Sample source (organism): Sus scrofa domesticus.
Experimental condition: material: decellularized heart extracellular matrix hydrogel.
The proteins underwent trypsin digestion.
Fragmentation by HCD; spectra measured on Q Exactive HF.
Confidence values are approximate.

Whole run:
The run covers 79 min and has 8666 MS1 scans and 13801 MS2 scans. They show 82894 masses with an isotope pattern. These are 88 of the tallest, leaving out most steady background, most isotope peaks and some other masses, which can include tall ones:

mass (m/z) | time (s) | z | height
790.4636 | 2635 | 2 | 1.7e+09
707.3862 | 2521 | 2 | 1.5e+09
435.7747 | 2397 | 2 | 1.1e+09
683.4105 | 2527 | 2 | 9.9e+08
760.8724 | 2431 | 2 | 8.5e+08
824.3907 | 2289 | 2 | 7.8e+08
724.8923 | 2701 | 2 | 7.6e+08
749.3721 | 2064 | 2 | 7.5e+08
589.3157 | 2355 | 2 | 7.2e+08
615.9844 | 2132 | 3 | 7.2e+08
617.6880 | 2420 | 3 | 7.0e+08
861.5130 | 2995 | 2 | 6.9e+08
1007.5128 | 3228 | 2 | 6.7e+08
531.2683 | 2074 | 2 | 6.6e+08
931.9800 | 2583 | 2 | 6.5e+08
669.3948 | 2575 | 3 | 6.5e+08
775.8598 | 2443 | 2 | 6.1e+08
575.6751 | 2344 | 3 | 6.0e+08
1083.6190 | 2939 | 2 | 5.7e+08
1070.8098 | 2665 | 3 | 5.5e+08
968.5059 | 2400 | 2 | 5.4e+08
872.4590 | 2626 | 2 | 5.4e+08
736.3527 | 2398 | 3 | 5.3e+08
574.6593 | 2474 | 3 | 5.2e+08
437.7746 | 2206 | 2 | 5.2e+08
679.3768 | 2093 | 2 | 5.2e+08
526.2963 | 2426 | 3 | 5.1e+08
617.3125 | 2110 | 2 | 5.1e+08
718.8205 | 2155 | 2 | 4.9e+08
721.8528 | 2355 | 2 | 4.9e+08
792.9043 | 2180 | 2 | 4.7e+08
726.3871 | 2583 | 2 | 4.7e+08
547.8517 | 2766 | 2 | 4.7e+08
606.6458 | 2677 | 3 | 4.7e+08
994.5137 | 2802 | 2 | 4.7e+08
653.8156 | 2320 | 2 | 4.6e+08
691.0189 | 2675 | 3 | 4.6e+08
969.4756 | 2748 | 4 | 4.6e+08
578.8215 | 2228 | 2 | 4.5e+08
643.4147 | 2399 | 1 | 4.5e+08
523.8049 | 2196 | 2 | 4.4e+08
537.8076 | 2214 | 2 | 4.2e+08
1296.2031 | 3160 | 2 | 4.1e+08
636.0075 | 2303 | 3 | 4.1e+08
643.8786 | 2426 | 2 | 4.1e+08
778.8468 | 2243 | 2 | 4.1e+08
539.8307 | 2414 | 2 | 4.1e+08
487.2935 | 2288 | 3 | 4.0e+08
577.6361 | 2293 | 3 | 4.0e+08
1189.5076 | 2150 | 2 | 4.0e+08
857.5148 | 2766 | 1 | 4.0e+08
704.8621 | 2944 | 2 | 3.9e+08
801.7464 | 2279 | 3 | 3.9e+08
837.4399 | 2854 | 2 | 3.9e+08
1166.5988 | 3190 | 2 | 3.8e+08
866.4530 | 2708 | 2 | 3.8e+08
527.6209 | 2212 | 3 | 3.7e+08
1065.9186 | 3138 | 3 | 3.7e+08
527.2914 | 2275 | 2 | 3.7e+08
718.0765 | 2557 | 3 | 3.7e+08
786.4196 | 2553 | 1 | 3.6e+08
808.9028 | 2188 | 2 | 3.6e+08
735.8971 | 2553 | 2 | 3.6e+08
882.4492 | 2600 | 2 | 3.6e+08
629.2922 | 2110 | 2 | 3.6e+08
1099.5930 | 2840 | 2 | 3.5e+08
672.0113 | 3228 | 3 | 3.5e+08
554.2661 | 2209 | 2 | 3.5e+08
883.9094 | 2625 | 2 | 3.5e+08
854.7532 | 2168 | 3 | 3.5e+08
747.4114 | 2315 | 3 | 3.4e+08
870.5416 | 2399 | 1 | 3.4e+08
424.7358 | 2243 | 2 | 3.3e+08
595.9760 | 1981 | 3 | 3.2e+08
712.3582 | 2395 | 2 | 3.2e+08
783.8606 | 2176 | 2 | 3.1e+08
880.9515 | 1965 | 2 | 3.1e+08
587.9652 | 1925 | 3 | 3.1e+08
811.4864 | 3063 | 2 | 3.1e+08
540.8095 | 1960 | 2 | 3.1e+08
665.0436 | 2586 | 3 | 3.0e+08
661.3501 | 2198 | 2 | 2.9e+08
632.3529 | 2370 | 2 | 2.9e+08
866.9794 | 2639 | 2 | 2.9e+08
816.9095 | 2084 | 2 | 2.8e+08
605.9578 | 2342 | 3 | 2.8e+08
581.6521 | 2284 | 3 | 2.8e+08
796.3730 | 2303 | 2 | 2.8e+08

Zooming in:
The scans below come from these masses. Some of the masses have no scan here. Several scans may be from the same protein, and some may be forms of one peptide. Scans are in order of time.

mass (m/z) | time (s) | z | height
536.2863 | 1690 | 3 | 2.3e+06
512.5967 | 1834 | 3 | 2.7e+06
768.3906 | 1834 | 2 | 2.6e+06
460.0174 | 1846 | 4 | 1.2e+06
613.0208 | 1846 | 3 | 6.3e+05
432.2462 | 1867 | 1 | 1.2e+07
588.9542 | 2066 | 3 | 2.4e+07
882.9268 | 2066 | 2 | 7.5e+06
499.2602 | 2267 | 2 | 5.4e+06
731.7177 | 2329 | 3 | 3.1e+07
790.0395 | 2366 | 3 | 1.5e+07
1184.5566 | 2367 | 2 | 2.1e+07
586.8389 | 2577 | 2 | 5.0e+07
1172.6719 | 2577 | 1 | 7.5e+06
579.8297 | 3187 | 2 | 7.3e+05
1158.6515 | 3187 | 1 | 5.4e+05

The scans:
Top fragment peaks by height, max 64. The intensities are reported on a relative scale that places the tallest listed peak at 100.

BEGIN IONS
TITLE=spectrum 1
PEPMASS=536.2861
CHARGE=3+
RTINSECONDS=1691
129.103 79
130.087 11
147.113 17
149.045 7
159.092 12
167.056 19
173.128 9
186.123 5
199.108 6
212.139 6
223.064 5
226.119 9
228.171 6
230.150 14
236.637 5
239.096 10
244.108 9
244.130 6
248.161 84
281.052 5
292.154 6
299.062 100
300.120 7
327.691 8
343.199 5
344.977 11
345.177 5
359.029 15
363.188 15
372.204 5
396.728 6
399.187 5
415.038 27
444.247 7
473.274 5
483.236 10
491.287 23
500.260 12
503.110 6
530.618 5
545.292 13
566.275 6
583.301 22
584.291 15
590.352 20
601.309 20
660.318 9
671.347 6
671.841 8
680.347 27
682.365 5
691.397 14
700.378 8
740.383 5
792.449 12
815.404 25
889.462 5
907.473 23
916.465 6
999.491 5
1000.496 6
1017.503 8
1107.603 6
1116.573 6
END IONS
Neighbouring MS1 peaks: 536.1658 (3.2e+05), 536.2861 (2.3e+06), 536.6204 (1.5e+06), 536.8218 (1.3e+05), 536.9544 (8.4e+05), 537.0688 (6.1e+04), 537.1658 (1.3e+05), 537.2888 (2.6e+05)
Peaks accounted for: 129.103: y1-H2O, 130.087: y1-NH3, 147.113: y1, 159.092: W immonium, 186.123: b2, 228.171: int VK, 230.150: y2-H2O, 244.108: int GW, 244.130: int KD, 248.161: y2, 292.154: b5-H2O 2+, 343.199: int VKD, 345.177: y3-H2O, 363.188: y3, 372.204: b3, 396.728: y7 2+, 444.247: int TVKD, 473.274: y4-H2O, 483.236: b4-NH3, 491.287: y4, 500.260: b4, 530.618: precursor-NH3 3+, 545.292: y10-H2O 2+, 583.301: b5-H2O, 584.291: b5-NH3, 590.352: y5, 601.309: b5, 671.347: b12-H2O 2+, 671.841: b12-NH3 2+, 680.347: b12 2+, 682.365: b6-H2O, 691.397: y6, 700.378: b6, 792.449: y7, 815.404: b7, 889.462: y8-H2O, 907.473: y8, 916.465: b8, 999.491: b9-H2O, 1000.496: b9-H2O M+1, 1017.503: b9, 1107.603: y10, 1116.573: b10
ID: KGWQTVDTTVKDTK - 0.99
Source protein: Titin (A0A8D0P1X1)

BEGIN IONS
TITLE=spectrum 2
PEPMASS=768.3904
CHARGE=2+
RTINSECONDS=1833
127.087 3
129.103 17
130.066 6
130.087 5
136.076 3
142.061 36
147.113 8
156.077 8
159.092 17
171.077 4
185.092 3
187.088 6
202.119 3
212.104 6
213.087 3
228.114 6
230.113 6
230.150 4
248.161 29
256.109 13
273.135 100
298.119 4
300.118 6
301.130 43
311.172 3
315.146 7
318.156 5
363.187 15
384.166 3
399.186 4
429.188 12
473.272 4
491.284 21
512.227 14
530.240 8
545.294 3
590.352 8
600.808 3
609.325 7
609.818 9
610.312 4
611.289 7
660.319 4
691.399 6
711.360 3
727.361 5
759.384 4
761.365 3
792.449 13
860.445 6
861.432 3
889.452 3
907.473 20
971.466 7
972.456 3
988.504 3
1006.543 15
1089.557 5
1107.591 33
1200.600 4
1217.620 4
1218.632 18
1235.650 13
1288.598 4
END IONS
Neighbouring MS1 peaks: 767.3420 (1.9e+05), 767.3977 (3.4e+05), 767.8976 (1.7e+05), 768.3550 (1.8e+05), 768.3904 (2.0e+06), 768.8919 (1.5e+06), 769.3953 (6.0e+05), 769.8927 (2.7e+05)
Against scan 1, the neutral mass is about 71.07 Da lighter. Shared peaks include that scan's y2, y3, y4, y5, y6, y7, y8 and y10. Shifted by that mass: scan 1's b3 to 301.130 (b2 here), b4 to 429.188 (b3 here), b5 to 530.240 (b4 here).
Peaks accounted for: 129.103: y1-H2O, 130.087: y1-NH3, 147.113: y1, 159.092: W immonium, 202.119: int QT-CO, 212.104: int QT-H2O, 230.113: int QT, 230.150: y2-H2O, 248.161: y2, 273.135: a2, 301.130: b2, 315.146: int WQ, 363.187: y3, 429.188: b3, 473.272: y4-H2O, 491.284: y4, 512.227: b4-H2O, 530.240: b4, 545.294: y10-H2O 2+, 590.352: y5, 609.325: y11-H2O 2+, 609.818: y11-NH3 2+, 611.289: b5-H2O, 691.399: y6, 759.384: precursor-H2O 2+, 792.449: y7, 907.473: y8, 1006.543: y9, 1107.591: y10, 1218.632: y11-NH3, 1235.650: y11
ID: (cam)-GWQTVDTTVKDTK - 0.70; else something unlisted - 0.30
Source protein: Titin (A0A8D0P1X1), if the peptide is right

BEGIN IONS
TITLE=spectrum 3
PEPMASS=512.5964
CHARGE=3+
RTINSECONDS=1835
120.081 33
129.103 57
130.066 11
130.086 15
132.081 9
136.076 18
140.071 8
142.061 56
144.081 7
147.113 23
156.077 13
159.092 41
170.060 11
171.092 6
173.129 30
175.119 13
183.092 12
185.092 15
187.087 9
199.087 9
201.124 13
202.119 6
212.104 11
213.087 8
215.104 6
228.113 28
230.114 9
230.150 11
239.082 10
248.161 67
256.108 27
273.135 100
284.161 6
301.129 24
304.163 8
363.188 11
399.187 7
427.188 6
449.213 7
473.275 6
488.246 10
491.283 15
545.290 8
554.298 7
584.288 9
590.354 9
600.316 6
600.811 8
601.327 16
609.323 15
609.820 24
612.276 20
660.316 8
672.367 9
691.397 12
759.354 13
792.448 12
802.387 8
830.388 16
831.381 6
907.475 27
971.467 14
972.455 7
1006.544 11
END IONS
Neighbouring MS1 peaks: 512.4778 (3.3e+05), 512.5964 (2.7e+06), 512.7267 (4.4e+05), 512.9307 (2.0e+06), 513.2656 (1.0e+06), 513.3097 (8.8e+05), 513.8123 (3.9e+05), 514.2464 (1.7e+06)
Relative to scan 1, this peptide measures about 71.07 Da lighter. Recurring here: scan 1's y1, y2, y3, y4, y5, y6, y7 and y8. Shifted by that mass: that scan's b3 to 301.129 (b2 here).
Peaks accounted for: 129.103: y1-H2O, 130.086: y1-NH3, 147.113: y1, 159.092: W immonium, 173.129: int TV-CO, 201.124: int TV, 202.119: int QT-CO, 212.104: int QT-H2O, 215.104: int VD, 230.114: int QT, 230.150: y2-H2O, 248.161: y2, 273.135: a2, 301.129: b2, 363.188: y3, 473.275: y4-H2O, 491.283: y4, 545.290: y10-H2O 2+, 554.298: y10 2+, 590.354: y5, 609.323: y11-H2O 2+, 609.820: y11-NH3 2+, 612.276: b5-NH3, 691.397: y6, 792.448: y7, 907.475: y8, 1006.544: y9
ID: (cam)-GWQTVDTTVKDTK - 0.70; else something unlisted - 0.30
Source protein: Titin (A0A8D0P1X1), if the peptide is right

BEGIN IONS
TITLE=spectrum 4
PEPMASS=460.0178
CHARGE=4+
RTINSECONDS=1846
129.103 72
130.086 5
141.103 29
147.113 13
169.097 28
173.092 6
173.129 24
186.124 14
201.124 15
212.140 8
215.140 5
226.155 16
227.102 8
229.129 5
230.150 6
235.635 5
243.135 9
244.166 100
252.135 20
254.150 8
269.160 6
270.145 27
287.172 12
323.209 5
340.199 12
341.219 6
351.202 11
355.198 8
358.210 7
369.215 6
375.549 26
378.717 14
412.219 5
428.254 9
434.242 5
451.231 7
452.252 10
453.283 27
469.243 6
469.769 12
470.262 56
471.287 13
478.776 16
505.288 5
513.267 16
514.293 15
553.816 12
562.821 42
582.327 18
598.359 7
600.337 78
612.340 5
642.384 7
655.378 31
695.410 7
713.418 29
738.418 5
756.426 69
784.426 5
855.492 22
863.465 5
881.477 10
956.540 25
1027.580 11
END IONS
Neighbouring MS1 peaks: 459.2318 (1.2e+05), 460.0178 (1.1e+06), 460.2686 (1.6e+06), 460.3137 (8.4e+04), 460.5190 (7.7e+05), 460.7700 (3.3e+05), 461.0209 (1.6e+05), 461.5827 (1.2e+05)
Peaks accounted for: 129.103: y1-H2O, 130.086: y1-NH3, 141.103: int PA-CO, 147.113: y1, 169.097: int PA, 173.092: int AT, 173.129: int TV-CO, 186.124: int GK, 201.124: int TV, 212.140: int TK-H2O, 215.140: int IE-CO, 226.155: y2-H2O, 227.102: int PE, 230.150: int TK, 235.635: y4 2+, 243.135: int IE, 244.166: y2, 252.135: int PAT-H2O, 269.160: int GTK-H2O, 270.145: int PAT, 287.172: int GTK, 340.199: b4-H2O, 355.198: y3-H2O, 358.210: b4, 369.215: int PATV, 375.549: y11 3+, 378.717: y7 2+, 412.219: int GKPE, 428.254: y8 2+, 452.252: y4-H2O, 453.283: b5-H2O, 469.769: y9-H2O 2+, 470.262: y4, 478.776: y9 2+, 505.288: y10-H2O 2+, 514.293: y10 2+, 553.816: y11-H2O 2+, 562.821: y11 2+, 582.327: b6-H2O, 598.359: y5, 600.337: b6, 655.378: y6, 695.410: b7-H2O, 713.418: b7, 738.418: y7-H2O, 756.426: y7, 855.492: y8, 956.540: y9, 1027.580: y10
ID: AGTKIELPATVTGKPEPK - 0.99
Source protein: Titin (A0A8D0P1X1)

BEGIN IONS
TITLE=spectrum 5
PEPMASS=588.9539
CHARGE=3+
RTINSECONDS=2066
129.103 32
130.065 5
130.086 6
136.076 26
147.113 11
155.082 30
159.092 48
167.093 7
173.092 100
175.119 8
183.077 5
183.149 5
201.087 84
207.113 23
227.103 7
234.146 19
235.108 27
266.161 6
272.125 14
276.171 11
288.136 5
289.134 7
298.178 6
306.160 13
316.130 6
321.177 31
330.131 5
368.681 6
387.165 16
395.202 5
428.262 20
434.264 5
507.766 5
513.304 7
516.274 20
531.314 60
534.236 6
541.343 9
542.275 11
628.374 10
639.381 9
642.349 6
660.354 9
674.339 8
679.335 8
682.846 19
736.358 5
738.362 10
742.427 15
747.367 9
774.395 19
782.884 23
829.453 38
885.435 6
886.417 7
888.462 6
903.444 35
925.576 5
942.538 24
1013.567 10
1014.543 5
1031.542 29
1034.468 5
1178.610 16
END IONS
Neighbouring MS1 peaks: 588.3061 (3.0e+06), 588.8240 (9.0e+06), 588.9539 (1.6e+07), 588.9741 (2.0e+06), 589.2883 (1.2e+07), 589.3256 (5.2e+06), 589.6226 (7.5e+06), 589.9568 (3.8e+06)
Peaks accounted for: 129.103: y1-H2O, 130.086: y1-NH3, 147.113: y1, 159.092: W immonium, 173.092: a2, 183.077: b2-H2O, 201.087: b2, 227.103: int EP, 234.146: y2, 266.161: y5 2+, 272.125: b3, 276.171: int FK, 288.136: int EW-CO, 298.178: int PLS, 316.130: int EW, 321.177: y3, 330.131: int EAE, 387.165: int AEW, 434.264: y4, 507.766: y9-NH3 2+, 513.304: y5-H2O, 516.274: y9 2+, 531.314: y5, 534.236: int AEWF, 642.349: y6-H2O, 660.354: y6, 674.339: y11-NH3 2+, 682.846: y11 2+, 738.362: y12-H2O 2+, 747.367: y12 2+, 774.395: y7, 782.884: y13 2+, 885.435: y8-H2O, 886.417: y8-NH3, 903.444: y8, 1031.542: y9, 1178.610: y10
ID: AEAEWFKENEPLSSK - 0.99
Source protein: Titin (A0A8D0P1X1)
Likely interfering peptide: YALSNSIGPVR (2+), giving 175.119: y1, 235.108: b2, 428.262: y4, 541.343: y5, 628.374: y6, 742.427: y7, 829.453: y8, 942.538: y9

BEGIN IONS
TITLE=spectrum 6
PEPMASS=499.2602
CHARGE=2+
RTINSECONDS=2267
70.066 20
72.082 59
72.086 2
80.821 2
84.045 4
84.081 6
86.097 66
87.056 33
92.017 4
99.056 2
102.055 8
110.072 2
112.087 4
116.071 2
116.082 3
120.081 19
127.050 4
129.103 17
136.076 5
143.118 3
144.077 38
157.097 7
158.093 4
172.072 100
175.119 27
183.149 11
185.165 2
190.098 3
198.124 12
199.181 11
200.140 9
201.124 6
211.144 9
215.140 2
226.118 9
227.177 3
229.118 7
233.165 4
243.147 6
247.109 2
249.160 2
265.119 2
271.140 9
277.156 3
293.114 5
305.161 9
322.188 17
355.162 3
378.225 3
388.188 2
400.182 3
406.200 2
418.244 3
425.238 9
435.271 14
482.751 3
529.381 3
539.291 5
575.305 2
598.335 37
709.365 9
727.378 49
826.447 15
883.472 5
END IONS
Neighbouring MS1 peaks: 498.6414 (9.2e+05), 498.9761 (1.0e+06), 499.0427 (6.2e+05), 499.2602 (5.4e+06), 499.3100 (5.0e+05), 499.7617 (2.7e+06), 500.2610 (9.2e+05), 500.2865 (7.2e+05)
Peaks accounted for: 72.082: V immonium, 84.045: E-H2O immonium, 86.097: L/I immonium, 87.056: a1, 102.055: E immonium, 112.087: R-NH3 immonium, 120.081: F immonium, 129.103: int GV-CO, 136.076: Y immonium, 144.077: a2, 157.097: int GV, 158.093: y1-NH3, 172.072: b2, 175.119: y1, 201.124: int VE-CO, 229.118: int VE, 243.147: a3, 249.160: int YL-CO, 265.119: int EY-CO, 271.140: b3, 277.156: int YL, 293.114: int EY, 305.161: y2-NH3, 322.188: y2, 388.188: int EYL-H2O, 400.182: b4, 406.200: int EYL, 418.244: y3-NH3, 435.271: y3, 598.335: y4, 709.365: y5-H2O, 727.378: y5, 826.447: y6, 883.472: y7
ID: (cam)-GGVEYLFR - 0.85; else something unlisted - 0.15
Source protein: Titin (A0A8D0P1X1)

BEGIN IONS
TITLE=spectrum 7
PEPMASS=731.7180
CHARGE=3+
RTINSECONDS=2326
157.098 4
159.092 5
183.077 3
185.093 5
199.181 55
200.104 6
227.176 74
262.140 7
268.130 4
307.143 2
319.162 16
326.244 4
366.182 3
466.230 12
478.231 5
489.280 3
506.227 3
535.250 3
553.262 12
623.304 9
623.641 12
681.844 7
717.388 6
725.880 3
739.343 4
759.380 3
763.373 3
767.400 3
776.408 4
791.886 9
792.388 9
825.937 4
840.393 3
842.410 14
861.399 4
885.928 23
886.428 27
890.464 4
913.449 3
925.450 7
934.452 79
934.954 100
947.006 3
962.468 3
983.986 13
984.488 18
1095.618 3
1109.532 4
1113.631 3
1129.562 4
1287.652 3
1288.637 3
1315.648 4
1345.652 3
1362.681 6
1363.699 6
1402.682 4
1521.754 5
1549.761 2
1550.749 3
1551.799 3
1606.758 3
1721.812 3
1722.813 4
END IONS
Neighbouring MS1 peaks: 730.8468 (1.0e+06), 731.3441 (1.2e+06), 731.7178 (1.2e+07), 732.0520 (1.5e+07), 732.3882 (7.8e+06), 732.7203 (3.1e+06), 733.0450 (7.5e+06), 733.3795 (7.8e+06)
Peaks accounted for: 157.098: int PS-CO, 159.092: W immonium, 185.093: int PS, 199.181: a2, 227.176: b2, 262.140: y2, 268.130: y5-H2O 2+, 319.162: y3, 326.244: b3, 466.230: y4, 506.227: int PSTGY, 535.250: y5-H2O, 553.262: y5, 623.304: y17 3+, 623.641: y17 3+ M+1, 681.844: y12 2+, 739.343: y6, 763.373: y13 2+, 791.886: y14 2+, 792.388: y14 2+ M+1, 840.393: y7, 842.410: y15 2+, 885.928: y16 2+, 886.428: y16 2+ M+1, 925.450: y17-H2O 2+, 934.452: y17 2+, 934.954: y17 2+ M+1, 983.986: y18 2+, 984.488: y18 2+ M+1, 1109.532: y10, 1345.652: y12-NH3, 1362.681: y12
ID: ILVPSTGYPRPTATWSFGDK - 0.99
Source protein: Titin (A0A8D0P1X1)

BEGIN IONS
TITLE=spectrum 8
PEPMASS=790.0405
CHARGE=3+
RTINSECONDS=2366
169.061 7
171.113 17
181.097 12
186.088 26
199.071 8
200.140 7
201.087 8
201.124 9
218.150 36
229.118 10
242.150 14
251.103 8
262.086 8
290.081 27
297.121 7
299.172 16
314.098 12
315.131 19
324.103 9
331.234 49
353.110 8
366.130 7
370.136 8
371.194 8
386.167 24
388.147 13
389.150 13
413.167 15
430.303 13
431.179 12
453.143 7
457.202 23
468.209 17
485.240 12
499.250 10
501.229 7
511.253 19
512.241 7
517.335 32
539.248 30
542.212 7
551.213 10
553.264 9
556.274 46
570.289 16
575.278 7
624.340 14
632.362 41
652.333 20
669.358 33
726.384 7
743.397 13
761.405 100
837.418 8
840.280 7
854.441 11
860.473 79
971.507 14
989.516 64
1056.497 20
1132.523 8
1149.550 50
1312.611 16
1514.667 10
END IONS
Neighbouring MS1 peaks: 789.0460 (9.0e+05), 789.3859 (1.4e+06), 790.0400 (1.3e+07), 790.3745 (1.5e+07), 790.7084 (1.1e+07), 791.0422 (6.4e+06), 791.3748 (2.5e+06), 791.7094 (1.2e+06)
Peaks accounted for: 171.113: b2, 186.088: int NA, 200.140: y2-H2O, 201.087: int AE, 201.124: y2-NH3, 218.150: y2, 229.118: int EV, 242.150: b3, 262.086: int C(cam)E-CO, 290.081: int C(cam)E, 297.121: int AEN-H2O, 299.172: int NAI, 315.131: int AEN, 324.103: int YC(cam), 331.234: y3, 366.130: int SDY, 371.194: b4, 386.167: int AAEN, 388.147: int GQSD, 389.150: int C(cam)EV, 430.303: y4, 431.179: int VEDS, 453.143: int YC(cam)E, 468.209: b5-NH3, 485.240: b5, 517.335: y5, 539.248: b6-NH3, 556.274: b6, 575.278: y10 2+, 632.362: y6, 652.333: b7-NH3, 669.358: b7, 726.384: b8, 743.397: y7-H2O, 761.405: y7, 837.418: b9-NH3, 854.441: b9, 860.473: y8, 971.507: y9-H2O, 989.516: y9, 1056.497: b11, 1132.523: y10-NH3, 1149.550: y10, 1312.611: y11, 1514.667: y13
ID: VAAENAIGQSDYC(cam)EVEDSVLAK - 0.99
Source protein: Titin (A0A8D0P1X1)

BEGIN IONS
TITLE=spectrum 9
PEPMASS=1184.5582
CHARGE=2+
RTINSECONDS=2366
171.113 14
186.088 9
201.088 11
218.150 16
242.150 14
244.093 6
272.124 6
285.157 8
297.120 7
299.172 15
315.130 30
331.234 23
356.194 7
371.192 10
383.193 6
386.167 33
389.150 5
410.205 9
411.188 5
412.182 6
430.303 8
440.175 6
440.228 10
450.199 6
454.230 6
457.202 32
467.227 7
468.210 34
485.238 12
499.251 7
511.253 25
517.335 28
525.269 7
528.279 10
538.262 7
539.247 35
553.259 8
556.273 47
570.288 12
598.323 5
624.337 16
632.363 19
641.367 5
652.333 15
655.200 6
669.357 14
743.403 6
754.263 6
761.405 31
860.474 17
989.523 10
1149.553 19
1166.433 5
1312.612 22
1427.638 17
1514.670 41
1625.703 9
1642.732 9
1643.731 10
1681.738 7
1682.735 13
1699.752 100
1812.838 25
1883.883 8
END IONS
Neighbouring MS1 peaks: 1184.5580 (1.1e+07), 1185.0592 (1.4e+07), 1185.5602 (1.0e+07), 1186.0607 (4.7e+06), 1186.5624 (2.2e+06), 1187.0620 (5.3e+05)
The same neutral mass as scan 8, in a different charge state and at about the same time. Shared peaks include that scan's y5, y6, y7, y8, y9, y10, y11 and y13.
Peaks accounted for: 171.113: b2, 186.088: int NA, 201.088: int AE, 218.150: y2, 242.150: b3, 244.093: int EN, 272.124: int AAE, 297.120: int AEN-H2O, 299.172: int NAI, 315.130: int AEN, 331.234: y3, 356.194: int NAIG, 371.192: b4, 386.167: int AAEN, 389.150: int C(cam)EV, 430.303: y4, 467.227: b5-H2O, 468.210: b5-NH3, 485.238: b5, 517.335: y5, 528.279: a6, 538.262: b6-H2O, 539.247: b6-NH3, 556.273: b6, 632.363: y6, 641.367: a7, 652.333: b7-NH3, 669.357: b7, 761.405: y7, 860.474: y8, 989.523: y9, 1149.553: y10, 1312.612: y11, 1427.638: y12, 1514.670: y13, 1625.703: y14-NH3, 1642.732: y14, 1643.731: y14 M+1, 1681.738: y15-H2O, 1682.735: y15-NH3, 1699.752: y15, 1812.838: y16, 1883.883: y17
ID: VAAENAIGQSDYC(cam)EVEDSVLAK - 0.99
Source protein: Titin (A0A8D0P1X1)

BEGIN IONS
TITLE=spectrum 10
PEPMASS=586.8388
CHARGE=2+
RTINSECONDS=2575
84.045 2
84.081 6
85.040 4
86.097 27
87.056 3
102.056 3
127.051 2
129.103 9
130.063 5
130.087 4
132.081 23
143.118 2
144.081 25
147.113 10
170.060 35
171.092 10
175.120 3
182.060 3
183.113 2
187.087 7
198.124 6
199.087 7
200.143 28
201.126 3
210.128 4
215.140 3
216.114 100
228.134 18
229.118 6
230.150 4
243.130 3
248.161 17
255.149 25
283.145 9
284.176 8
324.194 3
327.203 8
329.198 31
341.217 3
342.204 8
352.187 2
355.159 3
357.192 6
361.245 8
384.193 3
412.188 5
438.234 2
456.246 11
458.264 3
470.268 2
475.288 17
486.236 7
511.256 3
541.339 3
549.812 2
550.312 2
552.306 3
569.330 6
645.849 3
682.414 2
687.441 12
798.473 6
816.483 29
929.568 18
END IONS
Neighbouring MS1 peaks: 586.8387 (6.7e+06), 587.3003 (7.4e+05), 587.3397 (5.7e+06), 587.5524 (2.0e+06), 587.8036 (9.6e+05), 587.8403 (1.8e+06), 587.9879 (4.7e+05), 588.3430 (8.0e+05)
Peaks accounted for: 84.045: E-H2O immonium, 84.081: K-NH3 immonium, 86.097: L/I immonium, 87.056: N immonium, 102.056: E immonium, 129.103: y1-H2O, 130.087: y1-NH3, 147.113: y1, 215.140: int IT, 216.114: a1, 228.134: int IN, 229.118: int EV, 230.150: y2-H2O, 248.161: y2, 324.194: int LEV-H2O, 327.203: int VIN, 329.198: a2, 341.217: int INI, 342.204: int LEV, 357.192: b2, 361.245: y3, 456.246: int EVIN, 458.264: y4-NH3, 475.288: y4, 486.236: b3, 687.441: y6, 798.473: y7-H2O, 816.483: y7, 929.568: y8
ID: (cam)-WLEVINITK - 0.85; else something unlisted - 0.15
Source protein: Titin (A0A8D0P1X1)

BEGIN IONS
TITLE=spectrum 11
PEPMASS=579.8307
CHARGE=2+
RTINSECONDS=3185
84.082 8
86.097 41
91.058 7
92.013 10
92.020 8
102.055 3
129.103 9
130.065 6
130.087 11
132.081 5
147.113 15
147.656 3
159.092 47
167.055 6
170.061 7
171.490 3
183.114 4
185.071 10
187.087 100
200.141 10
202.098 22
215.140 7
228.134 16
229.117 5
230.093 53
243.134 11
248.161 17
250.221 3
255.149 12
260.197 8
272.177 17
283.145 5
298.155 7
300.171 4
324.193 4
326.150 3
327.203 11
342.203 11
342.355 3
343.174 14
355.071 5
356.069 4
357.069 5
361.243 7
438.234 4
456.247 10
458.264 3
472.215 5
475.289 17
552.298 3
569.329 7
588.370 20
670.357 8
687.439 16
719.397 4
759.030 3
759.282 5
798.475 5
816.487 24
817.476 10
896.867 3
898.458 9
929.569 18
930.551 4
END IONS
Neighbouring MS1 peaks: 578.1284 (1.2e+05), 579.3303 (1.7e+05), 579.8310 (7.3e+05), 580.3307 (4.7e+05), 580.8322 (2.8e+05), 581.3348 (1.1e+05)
Relative to scan 10, the neutral mass is about 14.02 Da lighter. Shared peaks include that scan's y1, y2, y3, y4, y6, y7 and y8. Moved by the same mass: scan 10's b2 to 343.174, b3 to 472.215.
Peaks accounted for: 84.082: K-NH3 immonium, 86.097: L/I immonium, 102.055: E immonium, 129.103: y1-H2O, 130.087: y1-NH3, 147.113: y1, 159.092: W immonium, 200.141: int IN-CO, 202.098: a1, 215.140: int IT, 228.134: int IN, 229.117: int EV, 230.093: b1, 243.134: int LE, 248.161: y2, 324.193: int LEV-H2O, 327.203: int VIN, 342.203: int LEV, 343.174: b2, 361.243: y3, 456.247: int EVIN, 458.264: y4-NH3, 472.215: b3, 475.289: y4, 588.370: y5, 687.439: y6, 798.475: y7-H2O, 816.487: y7, 929.569: y8
ID: (carb)-WLEVINITK - 0.85; else something unlisted - 0.15
Source protein: Titin (A0A8D0P1X1)

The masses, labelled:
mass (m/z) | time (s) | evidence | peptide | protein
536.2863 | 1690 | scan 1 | KGWQTVDTTVKDTK | Titin (A0A8D0P1X1)
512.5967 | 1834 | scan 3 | (cam)-GWQTVDTTVKDTK (uncertain) | Titin (A0A8D0P1X1), if the peptide is right
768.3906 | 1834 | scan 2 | (cam)-GWQTVDTTVKDTK (uncertain) | Titin (A0A8D0P1X1), if the peptide is right
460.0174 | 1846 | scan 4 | AGTKIELPATVTGKPEPK | Titin (A0A8D0P1X1)
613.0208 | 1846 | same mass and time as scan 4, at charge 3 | AGTKIELPATVTGKPEPK | Titin (A0A8D0P1X1)
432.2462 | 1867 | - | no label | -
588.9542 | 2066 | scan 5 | AEAEWFKENEPLSSK | Titin (A0A8D0P1X1)
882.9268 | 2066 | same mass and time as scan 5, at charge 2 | AEAEWFKENEPLSSK | Titin (A0A8D0P1X1)
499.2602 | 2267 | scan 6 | (cam)-GGVEYLFR | Titin (A0A8D0P1X1)
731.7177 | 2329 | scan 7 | ILVPSTGYPRPTATWSFGDK | Titin (A0A8D0P1X1)
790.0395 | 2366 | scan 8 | VAAENAIGQSDYC(cam)EVEDSVLAK | Titin (A0A8D0P1X1)
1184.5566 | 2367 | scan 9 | VAAENAIGQSDYC(cam)EVEDSVLAK | Titin (A0A8D0P1X1)
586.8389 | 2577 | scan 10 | (cam)-WLEVINITK | Titin (A0A8D0P1X1)
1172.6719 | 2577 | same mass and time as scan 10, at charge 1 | (cam)-WLEVINITK | Titin (A0A8D0P1X1)
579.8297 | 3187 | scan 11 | (carb)-WLEVINITK | Titin (A0A8D0P1X1)
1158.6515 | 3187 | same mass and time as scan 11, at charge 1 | (carb)-WLEVINITK | Titin (A0A8D0P1X1)

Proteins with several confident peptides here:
- Scans 1, 4, 5, 6, 7, 8, 9, 10 and 11: 7 peptides of Titin (A0A8D0P1X1). These scans cover residues 6637-6651, 6764-6771, 7022-7041, 7312-7329, 7697-7705, 7736-7749 and 7765-7786 of its 27034 residues. Scans 2 and 3 may belong here too.